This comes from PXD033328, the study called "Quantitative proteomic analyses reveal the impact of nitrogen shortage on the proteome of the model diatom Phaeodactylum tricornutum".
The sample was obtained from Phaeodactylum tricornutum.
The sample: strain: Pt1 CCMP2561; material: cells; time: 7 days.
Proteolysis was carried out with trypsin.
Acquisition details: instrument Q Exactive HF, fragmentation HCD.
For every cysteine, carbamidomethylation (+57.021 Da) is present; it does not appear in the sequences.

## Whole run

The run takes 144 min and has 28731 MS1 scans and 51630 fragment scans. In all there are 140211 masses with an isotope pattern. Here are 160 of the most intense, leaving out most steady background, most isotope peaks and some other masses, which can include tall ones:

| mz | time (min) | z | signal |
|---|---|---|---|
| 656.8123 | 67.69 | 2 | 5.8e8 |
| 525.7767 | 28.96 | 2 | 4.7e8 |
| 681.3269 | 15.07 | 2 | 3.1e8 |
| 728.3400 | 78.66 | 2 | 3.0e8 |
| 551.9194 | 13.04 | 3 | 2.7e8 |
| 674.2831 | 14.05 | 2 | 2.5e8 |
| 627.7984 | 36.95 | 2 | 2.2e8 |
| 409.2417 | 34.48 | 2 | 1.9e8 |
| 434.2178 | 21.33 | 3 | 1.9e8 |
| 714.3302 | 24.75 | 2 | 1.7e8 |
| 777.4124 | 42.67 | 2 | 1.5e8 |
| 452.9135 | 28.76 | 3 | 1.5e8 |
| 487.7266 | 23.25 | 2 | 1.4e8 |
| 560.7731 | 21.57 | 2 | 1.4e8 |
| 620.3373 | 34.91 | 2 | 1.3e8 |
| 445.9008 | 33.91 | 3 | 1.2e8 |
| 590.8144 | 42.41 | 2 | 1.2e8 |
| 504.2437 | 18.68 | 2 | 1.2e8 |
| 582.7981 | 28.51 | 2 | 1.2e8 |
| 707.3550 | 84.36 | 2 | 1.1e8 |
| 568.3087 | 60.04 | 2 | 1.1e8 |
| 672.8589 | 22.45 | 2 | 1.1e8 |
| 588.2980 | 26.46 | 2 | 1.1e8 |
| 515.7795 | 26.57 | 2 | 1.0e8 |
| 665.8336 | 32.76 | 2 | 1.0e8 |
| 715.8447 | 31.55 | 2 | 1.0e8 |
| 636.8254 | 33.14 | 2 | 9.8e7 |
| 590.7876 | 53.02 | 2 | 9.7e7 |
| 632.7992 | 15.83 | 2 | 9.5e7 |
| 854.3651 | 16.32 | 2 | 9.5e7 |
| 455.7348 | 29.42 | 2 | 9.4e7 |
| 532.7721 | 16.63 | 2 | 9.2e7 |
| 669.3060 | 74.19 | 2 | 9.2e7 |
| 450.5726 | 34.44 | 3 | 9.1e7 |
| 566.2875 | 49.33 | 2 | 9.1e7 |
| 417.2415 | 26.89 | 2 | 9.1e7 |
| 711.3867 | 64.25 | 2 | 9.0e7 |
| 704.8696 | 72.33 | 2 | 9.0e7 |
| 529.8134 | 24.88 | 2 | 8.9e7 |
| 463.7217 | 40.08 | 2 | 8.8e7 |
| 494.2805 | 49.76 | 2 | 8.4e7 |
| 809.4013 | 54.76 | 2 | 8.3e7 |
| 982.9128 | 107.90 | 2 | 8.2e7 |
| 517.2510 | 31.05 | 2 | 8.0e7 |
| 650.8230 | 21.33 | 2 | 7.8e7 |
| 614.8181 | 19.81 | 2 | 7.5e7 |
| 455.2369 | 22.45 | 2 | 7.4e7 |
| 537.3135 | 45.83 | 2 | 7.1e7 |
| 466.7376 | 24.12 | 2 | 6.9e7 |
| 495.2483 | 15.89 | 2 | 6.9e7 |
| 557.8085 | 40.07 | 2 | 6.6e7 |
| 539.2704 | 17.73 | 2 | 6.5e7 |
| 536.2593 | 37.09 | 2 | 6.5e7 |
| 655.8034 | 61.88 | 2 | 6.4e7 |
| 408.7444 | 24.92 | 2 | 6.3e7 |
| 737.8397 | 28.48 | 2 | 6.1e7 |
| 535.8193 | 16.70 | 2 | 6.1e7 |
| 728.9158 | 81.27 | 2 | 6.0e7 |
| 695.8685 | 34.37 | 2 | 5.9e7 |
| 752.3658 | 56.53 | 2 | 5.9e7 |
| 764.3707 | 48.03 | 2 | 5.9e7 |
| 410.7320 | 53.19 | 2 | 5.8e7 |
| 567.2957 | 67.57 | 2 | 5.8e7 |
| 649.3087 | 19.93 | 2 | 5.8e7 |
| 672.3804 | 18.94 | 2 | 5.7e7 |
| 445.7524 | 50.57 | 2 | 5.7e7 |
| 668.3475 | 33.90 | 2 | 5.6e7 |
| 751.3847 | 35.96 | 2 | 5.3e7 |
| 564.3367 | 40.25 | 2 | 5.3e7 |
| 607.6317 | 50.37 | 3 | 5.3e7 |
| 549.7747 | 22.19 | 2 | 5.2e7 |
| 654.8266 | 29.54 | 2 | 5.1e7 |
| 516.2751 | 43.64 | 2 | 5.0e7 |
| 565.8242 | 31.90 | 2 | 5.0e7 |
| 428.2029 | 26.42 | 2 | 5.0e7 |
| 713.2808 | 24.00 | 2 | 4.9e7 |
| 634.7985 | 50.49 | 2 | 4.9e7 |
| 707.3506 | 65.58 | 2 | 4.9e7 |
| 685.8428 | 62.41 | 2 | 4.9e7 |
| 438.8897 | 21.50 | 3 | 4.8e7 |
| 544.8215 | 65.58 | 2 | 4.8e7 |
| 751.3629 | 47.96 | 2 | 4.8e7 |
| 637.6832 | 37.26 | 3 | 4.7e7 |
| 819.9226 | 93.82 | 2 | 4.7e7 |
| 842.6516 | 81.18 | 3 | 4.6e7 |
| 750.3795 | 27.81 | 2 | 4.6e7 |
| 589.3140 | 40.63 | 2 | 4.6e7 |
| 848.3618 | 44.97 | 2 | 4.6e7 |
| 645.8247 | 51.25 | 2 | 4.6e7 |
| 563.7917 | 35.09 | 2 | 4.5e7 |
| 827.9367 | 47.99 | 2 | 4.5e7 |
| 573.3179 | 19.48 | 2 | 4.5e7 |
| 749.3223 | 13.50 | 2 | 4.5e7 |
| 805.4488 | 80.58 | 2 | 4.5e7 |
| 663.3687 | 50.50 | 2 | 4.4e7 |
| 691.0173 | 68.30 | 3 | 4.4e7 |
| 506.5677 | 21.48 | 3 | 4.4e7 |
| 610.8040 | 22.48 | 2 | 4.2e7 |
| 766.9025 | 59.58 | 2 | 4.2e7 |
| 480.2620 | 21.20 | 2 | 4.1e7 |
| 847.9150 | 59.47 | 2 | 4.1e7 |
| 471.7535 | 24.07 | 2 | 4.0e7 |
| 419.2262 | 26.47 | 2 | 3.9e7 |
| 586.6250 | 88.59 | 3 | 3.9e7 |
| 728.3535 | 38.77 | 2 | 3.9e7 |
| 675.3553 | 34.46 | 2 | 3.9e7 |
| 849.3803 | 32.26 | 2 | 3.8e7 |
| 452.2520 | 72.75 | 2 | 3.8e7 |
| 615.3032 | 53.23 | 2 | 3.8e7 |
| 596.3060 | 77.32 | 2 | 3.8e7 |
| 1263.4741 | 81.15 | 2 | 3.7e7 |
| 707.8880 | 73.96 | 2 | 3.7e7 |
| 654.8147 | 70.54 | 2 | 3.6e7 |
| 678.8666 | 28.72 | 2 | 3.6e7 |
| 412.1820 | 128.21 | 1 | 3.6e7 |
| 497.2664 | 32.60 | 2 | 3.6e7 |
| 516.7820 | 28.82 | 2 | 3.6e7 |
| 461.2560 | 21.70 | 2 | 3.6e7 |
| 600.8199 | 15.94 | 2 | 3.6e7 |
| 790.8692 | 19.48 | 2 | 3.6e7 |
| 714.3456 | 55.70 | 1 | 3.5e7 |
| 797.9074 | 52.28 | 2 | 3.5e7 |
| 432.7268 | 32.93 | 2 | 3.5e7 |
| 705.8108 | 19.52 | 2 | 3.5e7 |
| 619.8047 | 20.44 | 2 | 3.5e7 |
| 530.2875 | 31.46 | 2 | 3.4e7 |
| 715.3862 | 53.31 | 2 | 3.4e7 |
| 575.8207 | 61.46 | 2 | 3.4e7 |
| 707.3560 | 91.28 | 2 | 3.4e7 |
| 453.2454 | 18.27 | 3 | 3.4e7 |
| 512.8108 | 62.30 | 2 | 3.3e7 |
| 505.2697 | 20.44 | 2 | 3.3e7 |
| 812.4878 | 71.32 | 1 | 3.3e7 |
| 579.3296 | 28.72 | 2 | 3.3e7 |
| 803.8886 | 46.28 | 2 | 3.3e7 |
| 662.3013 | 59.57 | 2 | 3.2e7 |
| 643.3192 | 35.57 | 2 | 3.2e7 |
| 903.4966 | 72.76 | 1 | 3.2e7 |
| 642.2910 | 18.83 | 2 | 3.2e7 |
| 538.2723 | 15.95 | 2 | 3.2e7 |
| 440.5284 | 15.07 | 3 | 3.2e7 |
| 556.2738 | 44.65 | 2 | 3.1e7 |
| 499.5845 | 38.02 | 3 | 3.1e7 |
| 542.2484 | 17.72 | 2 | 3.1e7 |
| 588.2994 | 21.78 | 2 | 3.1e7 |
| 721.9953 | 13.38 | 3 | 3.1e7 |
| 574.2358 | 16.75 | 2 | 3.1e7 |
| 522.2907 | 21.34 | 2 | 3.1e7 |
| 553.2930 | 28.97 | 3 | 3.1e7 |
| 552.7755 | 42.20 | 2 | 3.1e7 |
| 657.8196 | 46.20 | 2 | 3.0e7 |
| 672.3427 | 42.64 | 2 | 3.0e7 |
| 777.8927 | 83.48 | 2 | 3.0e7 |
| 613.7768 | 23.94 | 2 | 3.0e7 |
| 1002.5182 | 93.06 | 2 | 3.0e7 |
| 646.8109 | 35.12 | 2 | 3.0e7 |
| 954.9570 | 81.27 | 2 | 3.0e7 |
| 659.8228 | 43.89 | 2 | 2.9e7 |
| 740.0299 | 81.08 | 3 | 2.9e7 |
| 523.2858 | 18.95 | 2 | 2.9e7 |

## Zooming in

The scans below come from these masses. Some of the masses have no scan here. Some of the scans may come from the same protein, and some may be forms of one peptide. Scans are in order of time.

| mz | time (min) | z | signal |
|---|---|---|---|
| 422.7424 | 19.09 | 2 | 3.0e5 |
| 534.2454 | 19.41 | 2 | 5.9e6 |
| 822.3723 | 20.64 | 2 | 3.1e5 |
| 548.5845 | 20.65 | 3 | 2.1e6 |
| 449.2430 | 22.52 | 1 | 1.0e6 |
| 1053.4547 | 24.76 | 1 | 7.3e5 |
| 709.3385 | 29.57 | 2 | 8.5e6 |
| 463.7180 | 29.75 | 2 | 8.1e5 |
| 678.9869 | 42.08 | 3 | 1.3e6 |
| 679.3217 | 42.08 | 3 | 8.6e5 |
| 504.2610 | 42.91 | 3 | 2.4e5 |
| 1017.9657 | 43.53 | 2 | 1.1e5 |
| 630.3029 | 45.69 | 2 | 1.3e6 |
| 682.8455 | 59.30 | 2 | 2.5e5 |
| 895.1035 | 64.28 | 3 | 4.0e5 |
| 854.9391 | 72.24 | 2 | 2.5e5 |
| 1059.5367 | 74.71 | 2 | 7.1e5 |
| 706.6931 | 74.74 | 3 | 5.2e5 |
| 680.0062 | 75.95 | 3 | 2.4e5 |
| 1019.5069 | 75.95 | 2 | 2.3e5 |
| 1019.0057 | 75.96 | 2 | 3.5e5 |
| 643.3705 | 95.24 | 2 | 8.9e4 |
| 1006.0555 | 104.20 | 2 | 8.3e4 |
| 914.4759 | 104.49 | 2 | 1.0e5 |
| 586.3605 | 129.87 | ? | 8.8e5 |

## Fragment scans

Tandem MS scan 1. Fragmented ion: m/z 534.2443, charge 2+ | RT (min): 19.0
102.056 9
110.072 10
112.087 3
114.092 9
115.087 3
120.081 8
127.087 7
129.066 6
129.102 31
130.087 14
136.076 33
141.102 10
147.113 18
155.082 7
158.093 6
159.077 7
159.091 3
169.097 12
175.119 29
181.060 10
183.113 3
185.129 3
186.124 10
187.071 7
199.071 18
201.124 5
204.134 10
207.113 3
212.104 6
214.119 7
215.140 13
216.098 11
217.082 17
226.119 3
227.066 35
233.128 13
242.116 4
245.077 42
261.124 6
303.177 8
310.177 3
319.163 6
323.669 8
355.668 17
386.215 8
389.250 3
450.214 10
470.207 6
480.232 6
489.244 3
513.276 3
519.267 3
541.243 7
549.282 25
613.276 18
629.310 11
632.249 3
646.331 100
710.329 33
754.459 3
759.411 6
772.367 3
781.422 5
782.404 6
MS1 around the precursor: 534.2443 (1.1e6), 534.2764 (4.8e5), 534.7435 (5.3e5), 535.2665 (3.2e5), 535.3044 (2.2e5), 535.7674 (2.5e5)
Ranking: {"EDIPYM(+15.99)QR": "confident"}
Protein: Uncharacterized protein (PHATRDRAFT_50256, B7GDH0)
Explained peaks: 175.119 y1; 303.177 y2; 450.214 y3; 613.276 y4; 710.329 y5; 355.668 y5 2+; 245.077 b2; 158.093 y1-NH3; 386.215 y3-CH4SO; 646.331 y5-CH4SO; 323.669 y5-CH4SO 2+; 759.411 y6-CH4SO; 227.066 b2-H2O; 102.056 a1; 217.082 a2; 112.087 imm R-NH3; 136.076 imm Y

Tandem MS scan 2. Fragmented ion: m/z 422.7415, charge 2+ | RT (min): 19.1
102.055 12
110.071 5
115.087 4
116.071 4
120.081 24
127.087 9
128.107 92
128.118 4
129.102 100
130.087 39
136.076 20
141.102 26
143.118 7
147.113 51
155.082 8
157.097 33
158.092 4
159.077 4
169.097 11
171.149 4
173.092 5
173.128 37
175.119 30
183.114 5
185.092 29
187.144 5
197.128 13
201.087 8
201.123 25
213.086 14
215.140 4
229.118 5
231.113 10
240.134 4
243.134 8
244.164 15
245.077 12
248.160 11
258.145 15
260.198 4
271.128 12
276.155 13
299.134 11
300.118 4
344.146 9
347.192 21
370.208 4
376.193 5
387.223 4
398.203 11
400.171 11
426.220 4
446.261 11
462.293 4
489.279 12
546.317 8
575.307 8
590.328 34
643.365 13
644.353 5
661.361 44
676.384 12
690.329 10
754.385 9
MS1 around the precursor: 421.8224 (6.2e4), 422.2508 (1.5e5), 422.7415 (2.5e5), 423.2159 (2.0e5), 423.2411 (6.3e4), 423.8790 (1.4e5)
Ranking: {"APDVTLTK": "confident"}
Protein: Uncharacterized protein (PHATRDRAFT_50671, B7FPP1)
Explained peaks: 147.113 y1; 248.160 y2; 462.293 y4; 676.384 y6; 387.223 y7 2+; 169.097 b2; 129.102 y1-H2O; 130.087 y1-NH3; 141.102 a2

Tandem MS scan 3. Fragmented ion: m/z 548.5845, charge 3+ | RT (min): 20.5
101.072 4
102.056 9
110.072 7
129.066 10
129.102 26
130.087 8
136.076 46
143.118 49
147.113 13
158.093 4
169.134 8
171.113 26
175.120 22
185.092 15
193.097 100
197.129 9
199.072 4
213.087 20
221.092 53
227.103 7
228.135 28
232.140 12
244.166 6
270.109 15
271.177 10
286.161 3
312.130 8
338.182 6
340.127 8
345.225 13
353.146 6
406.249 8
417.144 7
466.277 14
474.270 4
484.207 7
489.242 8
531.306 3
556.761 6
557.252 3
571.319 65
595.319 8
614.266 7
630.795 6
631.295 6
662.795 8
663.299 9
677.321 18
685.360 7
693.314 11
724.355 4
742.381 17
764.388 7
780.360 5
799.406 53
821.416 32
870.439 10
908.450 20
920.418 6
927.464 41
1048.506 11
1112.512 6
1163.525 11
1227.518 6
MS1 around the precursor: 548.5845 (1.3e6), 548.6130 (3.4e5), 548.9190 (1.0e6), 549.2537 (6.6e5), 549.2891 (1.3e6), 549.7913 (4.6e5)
Ranking: {"GYVPDGM(+15.99)SPEEYRK": "confident"}
Protein: Uncharacterized protein (PHATRDRAFT_50256, B7GDH0)
Explained peaks: 147.113 y1; 466.277 y3; 595.319 y4; 724.355 y5; 821.416 y6; 908.450 y7; 1112.512 y9; 556.761 y9 2+; 1227.518 y10; 614.266 y10 2+; 662.795 y11 2+; 221.092 b2; 129.102 y1-H2O; 130.087 y1-NH3; 1048.506 y9-CH4SO; 630.795 y11-CH4SO 2+; 193.097 a2; 270.109 internal PDG; 417.144 internal PDGM(+15.99); 102.056 imm E; 136.076 imm Y; 631.295 y11-CH4SO 2+ isotope; 663.299 y11 2+ isotope

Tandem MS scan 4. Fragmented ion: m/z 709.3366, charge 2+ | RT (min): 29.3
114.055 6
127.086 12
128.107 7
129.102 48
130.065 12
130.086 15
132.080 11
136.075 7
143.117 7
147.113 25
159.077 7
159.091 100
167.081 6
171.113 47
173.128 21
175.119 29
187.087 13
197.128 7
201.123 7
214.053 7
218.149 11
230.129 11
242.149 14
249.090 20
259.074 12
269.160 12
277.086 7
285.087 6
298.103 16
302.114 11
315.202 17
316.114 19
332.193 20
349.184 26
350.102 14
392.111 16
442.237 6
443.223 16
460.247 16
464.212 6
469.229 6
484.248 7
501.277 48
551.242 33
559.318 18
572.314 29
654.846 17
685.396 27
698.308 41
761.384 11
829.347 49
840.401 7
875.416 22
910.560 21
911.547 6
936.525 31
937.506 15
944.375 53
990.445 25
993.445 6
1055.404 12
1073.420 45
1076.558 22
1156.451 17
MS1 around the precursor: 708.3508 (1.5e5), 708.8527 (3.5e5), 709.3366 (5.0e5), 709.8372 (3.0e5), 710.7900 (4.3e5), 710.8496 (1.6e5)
Ranking: {"LGAWDNSDVQNAK": "confident"}
Protein: Uncharacterized protein (PHATRDRAFT_50256, B7GDH0)
Explained peaks: 147.113 y1; 218.149 y2; 332.193 y3; 460.247 y4; 559.318 y5; 761.384 y7; 875.416 y8; 990.445 y9; 171.113 b2; 242.149 b3; 129.102 y1-H2O; 130.086 y1-NH3; 201.123 y2-NH3; 442.237 y4-H2O; 443.223 y4-NH3; 143.117 a2; 159.091 imm W

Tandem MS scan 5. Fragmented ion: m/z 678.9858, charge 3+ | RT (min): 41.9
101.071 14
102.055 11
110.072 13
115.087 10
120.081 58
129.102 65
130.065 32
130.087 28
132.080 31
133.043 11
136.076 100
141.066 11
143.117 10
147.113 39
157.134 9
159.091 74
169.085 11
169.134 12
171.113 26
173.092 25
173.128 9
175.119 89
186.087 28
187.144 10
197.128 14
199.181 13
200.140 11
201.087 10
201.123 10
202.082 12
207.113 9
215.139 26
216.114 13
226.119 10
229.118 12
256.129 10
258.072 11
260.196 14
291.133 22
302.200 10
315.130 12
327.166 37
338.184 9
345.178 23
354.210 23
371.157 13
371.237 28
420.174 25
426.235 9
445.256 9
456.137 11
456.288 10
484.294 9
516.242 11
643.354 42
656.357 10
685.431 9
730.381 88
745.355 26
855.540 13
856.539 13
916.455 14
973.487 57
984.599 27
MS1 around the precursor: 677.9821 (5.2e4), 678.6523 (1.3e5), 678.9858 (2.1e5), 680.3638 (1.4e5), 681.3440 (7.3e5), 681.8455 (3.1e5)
Ranking: {"YNQNADQGGIGWSGNTPVR as its M+1 isotope": "probable"}
Protein: Uncharacterized protein (PHATRDRAFT_50256, B7GDH0)
Explained peaks: 175.119 y1; 371.237 y3; 643.354 y6; 730.381 y7; 916.455 y8; 973.487 y9; 354.210 y3-NH3; 315.130 internal ADQ; 101.071 imm Q; 136.076 imm Y; 159.091 imm W

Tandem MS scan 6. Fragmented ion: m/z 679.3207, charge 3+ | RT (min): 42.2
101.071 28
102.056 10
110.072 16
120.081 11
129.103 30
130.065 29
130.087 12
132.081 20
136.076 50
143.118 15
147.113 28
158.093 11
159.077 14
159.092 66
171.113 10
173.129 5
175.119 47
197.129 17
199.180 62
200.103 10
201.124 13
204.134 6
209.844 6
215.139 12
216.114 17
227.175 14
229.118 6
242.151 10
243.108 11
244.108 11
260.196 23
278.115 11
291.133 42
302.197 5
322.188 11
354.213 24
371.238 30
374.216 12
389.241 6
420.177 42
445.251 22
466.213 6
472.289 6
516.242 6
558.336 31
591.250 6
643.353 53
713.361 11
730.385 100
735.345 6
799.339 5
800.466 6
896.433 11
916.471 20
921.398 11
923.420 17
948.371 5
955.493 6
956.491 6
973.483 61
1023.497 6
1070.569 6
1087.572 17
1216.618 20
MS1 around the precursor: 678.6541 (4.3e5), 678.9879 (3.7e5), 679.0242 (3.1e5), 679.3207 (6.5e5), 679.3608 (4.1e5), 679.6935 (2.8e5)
Ranking: {"YNQNADQGGIGWSGNTPVR as its M+2 isotope": "confident"}
Protein: Uncharacterized protein (PHATRDRAFT_50256, B7GDH0)
Explained peaks: 175.119 y1; 371.238 y3; 472.289 y4; 643.353 y6; 730.385 y7; 916.471 y8; 973.483 y9; 278.115 b2; 591.250 b5; 948.371 b9; 158.093 y1-NH3; 354.213 y3-NH3; 713.361 y7-NH3; 143.118 internal GI-CO; 171.113 internal GI; 197.129 internal PV; 216.114 internal GW-CO; 243.108 internal NQ; 244.108 internal GW; 101.071 imm Q; 136.076 imm Y; 159.092 imm W

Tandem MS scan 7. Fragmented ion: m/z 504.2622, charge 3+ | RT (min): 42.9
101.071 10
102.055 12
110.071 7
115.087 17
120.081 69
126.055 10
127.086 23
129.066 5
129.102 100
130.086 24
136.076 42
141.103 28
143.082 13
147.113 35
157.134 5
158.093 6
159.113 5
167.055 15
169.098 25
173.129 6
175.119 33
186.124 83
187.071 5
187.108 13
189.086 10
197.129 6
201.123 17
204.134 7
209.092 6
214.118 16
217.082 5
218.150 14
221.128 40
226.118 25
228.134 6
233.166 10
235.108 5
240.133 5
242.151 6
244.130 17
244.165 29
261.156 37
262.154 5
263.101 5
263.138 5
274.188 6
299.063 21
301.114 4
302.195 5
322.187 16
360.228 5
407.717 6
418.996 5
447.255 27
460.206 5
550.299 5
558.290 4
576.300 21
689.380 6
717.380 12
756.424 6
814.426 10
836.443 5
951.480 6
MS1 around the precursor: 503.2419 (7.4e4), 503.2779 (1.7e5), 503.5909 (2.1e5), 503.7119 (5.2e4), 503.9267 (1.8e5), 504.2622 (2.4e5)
Ranking: {"NVSEKDFLESVNK as its M+2 isotope": "confident"}
Protein: AAA+ ATPase domain-containing protein (PHATR_28219, B5Y3S3)
Explained peaks: 147.113 y1; 261.156 y2; 360.228 y3; 447.255 y4; 576.300 y5; 689.380 y6; 836.443 y7; 951.480 y8; 214.118 b2; 558.290 b5; 129.102 y1-H2O; 130.086 y1-NH3; 244.130 y2-NH3; 186.124 a2; 460.206 internal SEKD; 102.055 imm E; 120.081 imm F

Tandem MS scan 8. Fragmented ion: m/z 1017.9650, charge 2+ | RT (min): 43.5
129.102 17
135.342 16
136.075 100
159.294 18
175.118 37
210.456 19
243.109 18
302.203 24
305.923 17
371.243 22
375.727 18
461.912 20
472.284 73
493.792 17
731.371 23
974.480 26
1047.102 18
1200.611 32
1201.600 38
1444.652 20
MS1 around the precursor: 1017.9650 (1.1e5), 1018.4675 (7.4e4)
Ranking: {"YNQNADQGGIGWSGN(+0.98)TPVR": "probable"}
Protein: Uncharacterized protein (PHATRDRAFT_50256, B7GDH0)
Explained peaks: 175.118 y1; 371.243 y3; 472.284 y4; 731.371 y7; 974.480 y9; 1201.600 y12; 243.109 internal NQ; 136.075 imm Y

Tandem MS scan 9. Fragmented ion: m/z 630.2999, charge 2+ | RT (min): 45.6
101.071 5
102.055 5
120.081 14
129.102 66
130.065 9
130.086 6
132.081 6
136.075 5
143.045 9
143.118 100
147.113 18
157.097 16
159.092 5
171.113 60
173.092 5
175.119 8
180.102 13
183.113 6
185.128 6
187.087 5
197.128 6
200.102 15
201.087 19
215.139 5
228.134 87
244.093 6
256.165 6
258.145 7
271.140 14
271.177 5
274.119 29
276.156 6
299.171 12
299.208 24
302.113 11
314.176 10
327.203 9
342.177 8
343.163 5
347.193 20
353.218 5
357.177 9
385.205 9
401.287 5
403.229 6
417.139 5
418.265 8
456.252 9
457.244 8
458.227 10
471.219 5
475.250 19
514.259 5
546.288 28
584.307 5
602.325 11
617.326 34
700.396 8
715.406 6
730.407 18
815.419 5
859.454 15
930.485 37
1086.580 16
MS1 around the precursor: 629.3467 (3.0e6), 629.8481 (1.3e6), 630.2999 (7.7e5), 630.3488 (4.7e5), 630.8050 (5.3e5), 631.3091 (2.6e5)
Ranking: {"DWDQIAQNAAK": "probable"}
Protein: 2-dehydro-3-deoxy-phosphogluconate aldolase (PTTT1_LOCUS46419, A0A8J9XBQ2)
Explained peaks: 147.113 y1; 403.229 y4; 602.325 y6; 715.406 y7; 302.113 b2; 417.139 b3; 129.102 y1-H2O; 130.086 y1-NH3; 271.177 y3-H2O; 514.259 y5-NH3; 274.119 a2; 101.071 imm Q; 159.092 imm W
Likely co-fragmented peptide: AVGVAEIAAQAEK (2+, m/z 628.85): 171.113 b2; 228.134 b3; 276.156 y2; 327.203 b4; 347.193 y3; 475.250 y4; 546.288 y5; 617.326 y6; 730.407 y7; 859.454 y8; 930.485 y9; 1086.580 y11

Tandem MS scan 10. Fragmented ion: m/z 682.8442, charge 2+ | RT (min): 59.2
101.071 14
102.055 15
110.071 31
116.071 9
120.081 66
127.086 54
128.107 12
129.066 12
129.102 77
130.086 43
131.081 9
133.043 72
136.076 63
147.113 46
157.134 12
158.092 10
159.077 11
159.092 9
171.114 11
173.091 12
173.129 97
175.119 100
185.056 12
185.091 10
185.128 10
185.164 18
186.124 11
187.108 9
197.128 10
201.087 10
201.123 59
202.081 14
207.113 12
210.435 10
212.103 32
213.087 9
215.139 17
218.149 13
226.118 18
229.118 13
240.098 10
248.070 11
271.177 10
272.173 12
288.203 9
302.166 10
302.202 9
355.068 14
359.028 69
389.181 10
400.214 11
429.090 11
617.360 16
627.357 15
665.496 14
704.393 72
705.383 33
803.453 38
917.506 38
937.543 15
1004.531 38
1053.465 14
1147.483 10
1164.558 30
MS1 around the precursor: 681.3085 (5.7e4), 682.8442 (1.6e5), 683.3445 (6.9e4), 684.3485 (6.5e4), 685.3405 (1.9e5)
Ranking: {"SLCSNVSSELLR": "confident"}
Protein: Uncharacterized protein (PHATRDRAFT_50671, B7FPP1)
Explained peaks: 175.119 y1; 288.203 y2; 617.360 y5; 704.393 y6; 803.453 y7; 917.506 y8; 1004.531 y9; 1164.558 y10; 201.123 b2; 158.092 y1-NH3; 271.177 y2-NH3; 173.129 a2; 102.055 imm E; 133.043 imm C(cam)

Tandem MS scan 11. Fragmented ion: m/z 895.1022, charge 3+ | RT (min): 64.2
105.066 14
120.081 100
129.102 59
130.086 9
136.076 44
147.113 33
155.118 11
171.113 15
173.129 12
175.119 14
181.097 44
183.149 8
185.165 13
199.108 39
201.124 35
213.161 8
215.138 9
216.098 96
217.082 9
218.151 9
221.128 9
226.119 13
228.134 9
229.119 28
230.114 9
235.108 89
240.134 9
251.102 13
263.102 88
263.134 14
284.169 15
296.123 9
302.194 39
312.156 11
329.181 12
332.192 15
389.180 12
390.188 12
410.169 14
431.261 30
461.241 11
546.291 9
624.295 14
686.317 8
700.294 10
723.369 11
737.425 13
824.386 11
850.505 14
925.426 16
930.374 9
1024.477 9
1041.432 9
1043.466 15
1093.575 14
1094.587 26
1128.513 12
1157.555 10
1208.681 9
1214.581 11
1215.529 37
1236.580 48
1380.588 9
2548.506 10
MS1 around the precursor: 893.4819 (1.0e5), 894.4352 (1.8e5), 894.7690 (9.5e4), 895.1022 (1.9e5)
Ranking: {"IDPTVSLM(+15.99)TVEDKPDVTYDDVGGAK as its M+2 isotope": "probable"}
Protein: AAA+ ATPase domain-containing protein (PHATR_28219, B5Y3S3)
Explained peaks: 147.113 y1; 218.151 y2; 332.192 y4; 431.261 y5; 546.291 y6; 824.386 y8; 925.426 y9; 1024.477 y10; 1236.580 y12; 229.119 b2; 723.369 b13 2+; 129.102 y1-H2O; 130.086 y1-NH3; 201.124 a2; 312.156 internal PDV; 461.241 internal LM(+15.99)TV; 136.076 imm Y

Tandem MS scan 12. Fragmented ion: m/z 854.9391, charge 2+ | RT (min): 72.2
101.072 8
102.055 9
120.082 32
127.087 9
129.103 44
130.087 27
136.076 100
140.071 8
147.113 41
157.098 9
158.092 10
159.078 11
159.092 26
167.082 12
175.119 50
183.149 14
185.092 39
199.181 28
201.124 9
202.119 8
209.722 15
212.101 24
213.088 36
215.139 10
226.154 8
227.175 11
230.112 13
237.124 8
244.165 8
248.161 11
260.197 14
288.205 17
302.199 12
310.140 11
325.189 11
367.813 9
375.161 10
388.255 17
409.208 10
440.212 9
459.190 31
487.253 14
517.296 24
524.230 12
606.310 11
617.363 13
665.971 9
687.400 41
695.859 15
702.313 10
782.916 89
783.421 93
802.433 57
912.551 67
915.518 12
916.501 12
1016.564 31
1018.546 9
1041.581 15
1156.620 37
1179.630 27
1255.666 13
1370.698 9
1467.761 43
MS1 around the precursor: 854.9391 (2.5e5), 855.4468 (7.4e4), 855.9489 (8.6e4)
Ranking: {"GSPPDVDEPVVLSEIR": "confident"}
Protein: Uncharacterized protein (PHATRDRAFT_50671, B7FPP1)
Explained peaks: 175.119 y1; 288.205 y2; 617.363 y5; 912.551 y8; 1041.581 y9; 1156.620 y10; 1255.666 y11; 1370.698 y12; 1467.761 y13; 782.916 y14 2+; 158.092 y1-NH3; 487.253 y4-NH3; 310.140 internal PPD; 409.208 internal PPDV; 102.055 imm E; 783.421 y14 2+ isotope

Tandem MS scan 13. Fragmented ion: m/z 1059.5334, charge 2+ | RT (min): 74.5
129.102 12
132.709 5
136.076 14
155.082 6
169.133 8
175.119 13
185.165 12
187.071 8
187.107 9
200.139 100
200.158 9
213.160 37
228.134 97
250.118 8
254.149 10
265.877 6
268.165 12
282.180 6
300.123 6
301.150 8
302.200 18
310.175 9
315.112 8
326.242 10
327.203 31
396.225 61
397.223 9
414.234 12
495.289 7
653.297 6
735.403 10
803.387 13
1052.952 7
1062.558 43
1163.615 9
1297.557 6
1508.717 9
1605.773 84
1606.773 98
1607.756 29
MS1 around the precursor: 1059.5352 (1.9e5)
Ranking: {"NIVSVPGCQTPTELVNAYR": "confident"}
Protein: 2-dehydro-3-deoxy-phosphogluconate aldolase (PTTT1_LOCUS46419, A0A8J9XBQ2)
Explained peaks: 175.119 y1; 1062.558 y9; 1163.615 y10; 1508.717 y13; 1605.773 y14; 803.387 y14 2+; 228.134 b2; 327.203 b3; 414.234 b4; 310.175 b3-NH3; 396.225 b4-H2O; 495.289 b5-H2O; 200.139 a2; 155.082 internal PG; 185.165 internal IV-CO; 187.107 internal VS; 213.160 internal IV; 254.149 internal VPG; 315.112 internal PGC; 136.076 imm Y; 1606.773 y14 isotope

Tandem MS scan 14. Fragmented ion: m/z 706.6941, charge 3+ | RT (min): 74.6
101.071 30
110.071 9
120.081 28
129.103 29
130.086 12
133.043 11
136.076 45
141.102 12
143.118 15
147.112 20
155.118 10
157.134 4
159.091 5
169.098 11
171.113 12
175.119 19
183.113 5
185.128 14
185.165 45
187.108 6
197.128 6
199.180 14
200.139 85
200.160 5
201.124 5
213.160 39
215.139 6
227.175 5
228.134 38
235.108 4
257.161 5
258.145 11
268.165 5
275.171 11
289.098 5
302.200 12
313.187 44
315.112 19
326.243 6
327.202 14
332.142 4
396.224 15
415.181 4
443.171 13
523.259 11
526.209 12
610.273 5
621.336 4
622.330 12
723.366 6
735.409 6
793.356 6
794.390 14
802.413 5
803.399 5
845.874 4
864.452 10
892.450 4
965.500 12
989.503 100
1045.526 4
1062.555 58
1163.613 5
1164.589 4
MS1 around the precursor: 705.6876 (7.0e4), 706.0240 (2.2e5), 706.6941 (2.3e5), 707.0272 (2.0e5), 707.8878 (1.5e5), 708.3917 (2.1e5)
Same neutral mass as scan 13, at another charge and at about the same time. Recurring here: that scan's b2, b3, y1, y9, y10 and y14 2+.
Ranking: {"NIVSVPGCQTPTELVNAYR": "confident"}
Protein: 2-dehydro-3-deoxy-phosphogluconate aldolase (PTTT1_LOCUS46419, A0A8J9XBQ2)
Explained peaks: 175.119 y1; 523.259 y4; 622.330 y5; 735.409 y6; 864.452 y7; 965.500 y8; 1062.555 y9; 1163.613 y10; 803.399 y14 2+; 228.134 b2; 327.202 b3; 1045.526 y9-NH3; 794.390 y14-H2O 2+; 396.224 b4-H2O; 200.139 a2; 315.112 internal PGC; 443.171 internal PGCQ; 101.071 imm Q; 133.043 imm C(cam); 136.076 imm Y

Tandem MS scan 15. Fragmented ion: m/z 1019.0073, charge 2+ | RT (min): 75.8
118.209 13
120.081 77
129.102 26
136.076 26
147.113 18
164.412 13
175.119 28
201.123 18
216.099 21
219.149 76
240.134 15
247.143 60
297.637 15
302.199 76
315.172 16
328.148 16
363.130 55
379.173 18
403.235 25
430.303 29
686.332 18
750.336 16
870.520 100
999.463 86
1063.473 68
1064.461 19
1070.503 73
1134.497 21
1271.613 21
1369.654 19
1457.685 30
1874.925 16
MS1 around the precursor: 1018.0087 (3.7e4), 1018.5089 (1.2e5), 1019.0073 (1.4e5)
Ranking: {"FVVGLGETVAPTDIEEGM(+15.99)R as its M+1 isotope": "probable"}
Protein: AAA+ ATPase domain-containing protein (PHATR_28219, B5Y3S3)
Explained peaks: 175.119 y1; 379.173 y3; 750.336 y6; 1063.473 y9; 1134.497 y10; 247.143 b2; 403.235 b4; 1070.503 y10-CH4SO; 219.149 a2; 120.081 imm F

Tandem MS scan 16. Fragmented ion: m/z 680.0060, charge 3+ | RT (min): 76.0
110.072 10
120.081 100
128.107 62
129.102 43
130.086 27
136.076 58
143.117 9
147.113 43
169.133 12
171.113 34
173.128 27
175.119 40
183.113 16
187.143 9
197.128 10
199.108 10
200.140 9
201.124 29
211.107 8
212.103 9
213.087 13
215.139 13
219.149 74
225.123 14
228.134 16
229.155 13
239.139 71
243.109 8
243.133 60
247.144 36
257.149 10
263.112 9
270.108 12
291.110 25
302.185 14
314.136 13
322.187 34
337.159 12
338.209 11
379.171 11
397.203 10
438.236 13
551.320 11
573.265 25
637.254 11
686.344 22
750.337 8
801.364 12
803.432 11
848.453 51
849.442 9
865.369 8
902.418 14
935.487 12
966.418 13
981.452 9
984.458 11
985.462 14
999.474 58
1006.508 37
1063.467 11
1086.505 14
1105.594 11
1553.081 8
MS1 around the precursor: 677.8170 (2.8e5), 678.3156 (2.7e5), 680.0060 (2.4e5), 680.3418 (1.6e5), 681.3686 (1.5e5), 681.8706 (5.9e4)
Ranking: {"FVVGLGETVAPTDIEEGM(+15.99)R as its M+2 isotope": "probable"}
Protein: AAA+ ATPase domain-containing protein (PHATR_28219, B5Y3S3)
Explained peaks: 175.119 y1; 379.171 y3; 637.254 y5; 750.337 y6; 865.369 y7; 966.418 y8; 1063.467 y9; 247.144 b2; 803.432 b8; 573.265 y5-CH4SO; 686.344 y6-CH4SO; 902.418 y8-CH4SO; 999.474 y9-CH4SO; 219.149 a2; 228.134 internal GLG; 314.136 internal PTD; 120.081 imm F

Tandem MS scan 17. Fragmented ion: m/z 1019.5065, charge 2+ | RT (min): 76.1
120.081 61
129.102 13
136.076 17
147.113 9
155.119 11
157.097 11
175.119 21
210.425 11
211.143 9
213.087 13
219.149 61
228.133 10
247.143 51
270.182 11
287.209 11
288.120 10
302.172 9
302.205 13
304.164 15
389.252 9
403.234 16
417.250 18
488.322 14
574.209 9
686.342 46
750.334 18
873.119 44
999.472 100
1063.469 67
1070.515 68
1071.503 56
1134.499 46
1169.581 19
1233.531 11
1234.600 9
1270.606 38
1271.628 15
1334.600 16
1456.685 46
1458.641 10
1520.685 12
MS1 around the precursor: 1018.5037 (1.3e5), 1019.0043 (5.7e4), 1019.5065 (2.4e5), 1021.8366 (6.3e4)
Ranking: {"FVVGLGETVAPTDIEEGM(+15.99)R as its M+2 isotope": "probable"}
Protein: AAA+ ATPase domain-containing protein (PHATR_28219, B5Y3S3)
Explained peaks: 175.119 y1; 750.334 y6; 1063.469 y9; 1134.499 y10; 1334.600 y12; 1520.685 y14; 247.143 b2; 403.234 b4; 686.342 y6-CH4SO; 999.472 y9-CH4SO; 1169.581 y11-CH4SO; 1456.685 y14-CH4SO; 219.149 a2; 228.133 internal GLG; 270.182 internal VGL; 288.120 internal GET; 120.081 imm F

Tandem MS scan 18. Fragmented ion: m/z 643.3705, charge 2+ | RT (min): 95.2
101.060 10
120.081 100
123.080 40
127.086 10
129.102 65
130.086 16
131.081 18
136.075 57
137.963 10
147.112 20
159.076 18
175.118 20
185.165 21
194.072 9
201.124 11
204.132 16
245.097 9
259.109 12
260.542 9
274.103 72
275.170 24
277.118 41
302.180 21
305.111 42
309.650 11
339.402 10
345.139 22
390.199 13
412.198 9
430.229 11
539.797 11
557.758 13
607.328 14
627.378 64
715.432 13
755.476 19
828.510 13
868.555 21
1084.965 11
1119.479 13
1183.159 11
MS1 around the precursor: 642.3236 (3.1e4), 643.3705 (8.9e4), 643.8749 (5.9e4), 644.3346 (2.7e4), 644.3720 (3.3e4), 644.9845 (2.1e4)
Ranking: {"SADAILIVLDAGK": "confident"}
Protein: Uncharacterized protein (PHATRDRAFT_50671, B7FPP1)
Explained peaks: 147.112 y1; 204.132 y2; 275.170 y3; 390.199 y4; 715.432 y7; 828.510 y8; 159.076 b2; 274.103 b3; 345.139 b4; 129.102 y1-H2O; 130.086 y1-NH3; 131.081 a2

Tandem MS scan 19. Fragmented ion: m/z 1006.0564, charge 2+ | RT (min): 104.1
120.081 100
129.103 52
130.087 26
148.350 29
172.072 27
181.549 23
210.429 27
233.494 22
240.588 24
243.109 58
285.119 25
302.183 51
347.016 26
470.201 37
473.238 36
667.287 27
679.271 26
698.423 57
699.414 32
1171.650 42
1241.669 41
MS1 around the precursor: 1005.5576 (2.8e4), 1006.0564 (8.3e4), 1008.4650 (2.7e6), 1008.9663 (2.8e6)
Ranking: {"NGAASVGLVAPLFDPVAVANK as its M+1 isotope": "possible"}
Protein: 2-dehydro-3-deoxy-phosphogluconate aldolase (PTTT1_LOCUS46419, A0A8J9XBQ2), if the peptide is right
Explained peaks: 698.423 y7; 1241.669 y12; 172.072 b2; 243.109 b3; 129.103 y1-H2O; 130.087 y1-NH3; 473.238 internal PLFD; 120.081 imm F

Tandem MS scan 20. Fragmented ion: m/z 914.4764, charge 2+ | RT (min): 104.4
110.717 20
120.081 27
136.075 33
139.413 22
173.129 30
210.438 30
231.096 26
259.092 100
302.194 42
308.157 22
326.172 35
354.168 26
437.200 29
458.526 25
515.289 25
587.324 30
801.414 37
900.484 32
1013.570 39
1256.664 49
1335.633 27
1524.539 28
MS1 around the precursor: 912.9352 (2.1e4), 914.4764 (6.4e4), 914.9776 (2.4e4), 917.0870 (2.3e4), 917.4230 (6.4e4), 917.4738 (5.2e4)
Ranking: {"EEITVDQLVDVIQGNR": "probable"}
Protein: Uncharacterized protein (PHATRDRAFT_50671, B7FPP1)
Explained peaks: 587.324 y5; 801.414 y7; 900.484 y8; 1013.570 y9; 1256.664 y11; 259.092 b2; 354.168 b3-H2O; 231.096 a2

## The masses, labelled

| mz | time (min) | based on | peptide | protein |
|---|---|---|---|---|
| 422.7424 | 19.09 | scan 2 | APDVTLTK | Uncharacterized protein (B7FPP1) |
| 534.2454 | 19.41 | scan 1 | EDIPYM(+15.99)QR | Uncharacterized protein (B7GDH0) |
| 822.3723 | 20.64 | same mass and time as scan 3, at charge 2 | GYVPDGM(+15.99)SPEEYRK | Uncharacterized protein (B7GDH0) |
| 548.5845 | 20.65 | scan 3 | GYVPDGM(+15.99)SPEEYRK | Uncharacterized protein (B7GDH0) |
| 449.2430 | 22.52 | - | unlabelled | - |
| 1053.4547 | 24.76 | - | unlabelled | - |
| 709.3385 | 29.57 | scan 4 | LGAWDNSDVQNAK | Uncharacterized protein (B7GDH0) |
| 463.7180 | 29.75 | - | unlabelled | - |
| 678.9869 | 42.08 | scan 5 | YNQNADQGGIGWSGNTPVR as its M+1 isotope | Uncharacterized protein (B7GDH0) |
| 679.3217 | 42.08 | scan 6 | YNQNADQGGIGWSGNTPVR as its M+2 isotope | Uncharacterized protein (B7GDH0) |
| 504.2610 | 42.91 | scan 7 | NVSEKDFLESVNK as its M+2 isotope | AAA+ ATPase domain-containing protein (B5Y3S3) |
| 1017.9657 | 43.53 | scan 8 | YNQNADQGGIGWSGN(+0.98)TPVR | Uncharacterized protein (B7GDH0) |
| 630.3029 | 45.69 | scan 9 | DWDQIAQNAAK | 2-dehydro-3-deoxy-phosphogluconate aldolase (A0A8J9XBQ2) |
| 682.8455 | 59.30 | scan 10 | SLCSNVSSELLR | Uncharacterized protein (B7FPP1) |
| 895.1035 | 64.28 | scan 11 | IDPTVSLM(+15.99)TVEDKPDVTYDDVGGAK as its M+2 isotope | AAA+ ATPase domain-containing protein (B5Y3S3) |
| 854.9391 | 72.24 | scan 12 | GSPPDVDEPVVLSEIR | Uncharacterized protein (B7FPP1) |
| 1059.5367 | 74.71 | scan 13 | NIVSVPGCQTPTELVNAYR | 2-dehydro-3-deoxy-phosphogluconate aldolase (A0A8J9XBQ2) |
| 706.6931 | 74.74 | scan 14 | NIVSVPGCQTPTELVNAYR | 2-dehydro-3-deoxy-phosphogluconate aldolase (A0A8J9XBQ2) |
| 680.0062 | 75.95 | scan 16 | FVVGLGETVAPTDIEEGM(+15.99)R as its M+2 isotope | AAA+ ATPase domain-containing protein (B5Y3S3) |
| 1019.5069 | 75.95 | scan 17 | FVVGLGETVAPTDIEEGM(+15.99)R as its M+2 isotope | AAA+ ATPase domain-containing protein (B5Y3S3) |
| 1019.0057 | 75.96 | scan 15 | FVVGLGETVAPTDIEEGM(+15.99)R as its M+1 isotope | AAA+ ATPase domain-containing protein (B5Y3S3) |
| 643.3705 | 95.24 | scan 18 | SADAILIVLDAGK | Uncharacterized protein (B7FPP1) |
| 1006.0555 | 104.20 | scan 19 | NGAASVGLVAPLFDPVAVANK as its M+1 isotope (uncertain) | 2-dehydro-3-deoxy-phosphogluconate aldolase (A0A8J9XBQ2), if the peptide is right |
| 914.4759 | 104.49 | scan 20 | EEITVDQLVDVIQGNR | Uncharacterized protein (B7FPP1) |
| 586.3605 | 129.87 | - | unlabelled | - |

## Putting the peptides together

- Scans 1, 3, 4, 5, 6 and 8: 4 peptides of Uncharacterized protein (PHATRDRAFT_50256, B7GDH0). These scans cover residues 32-45, 105-125 and 136-154 of its 175 residues.
- Scans 2, 10, 12, 18 and 20: 5 peptides of Uncharacterized protein (PHATRDRAFT_50671, B7FPP1). These scans cover residues 140-152, 177-184, 228-243, 311-326 and 333-344 of its 407 residues.
- Scans 7, 11, 15, 16 and 17: 3 peptides of AAA+ ATPase domain-containing protein (PHATR_28219, B5Y3S3). These scans cover residues 134-152, 170-194 and 417-429 of its 447 residues.
- Scans 9, 13 and 14: 2 peptides of 2-dehydro-3-deoxy-phosphogluconate aldolase (PTTT1_LOCUS46419, A0A8J9XBQ2). These scans cover residues 142-160 and 229-239 of its 254 residues. Scan 19 may belong here too.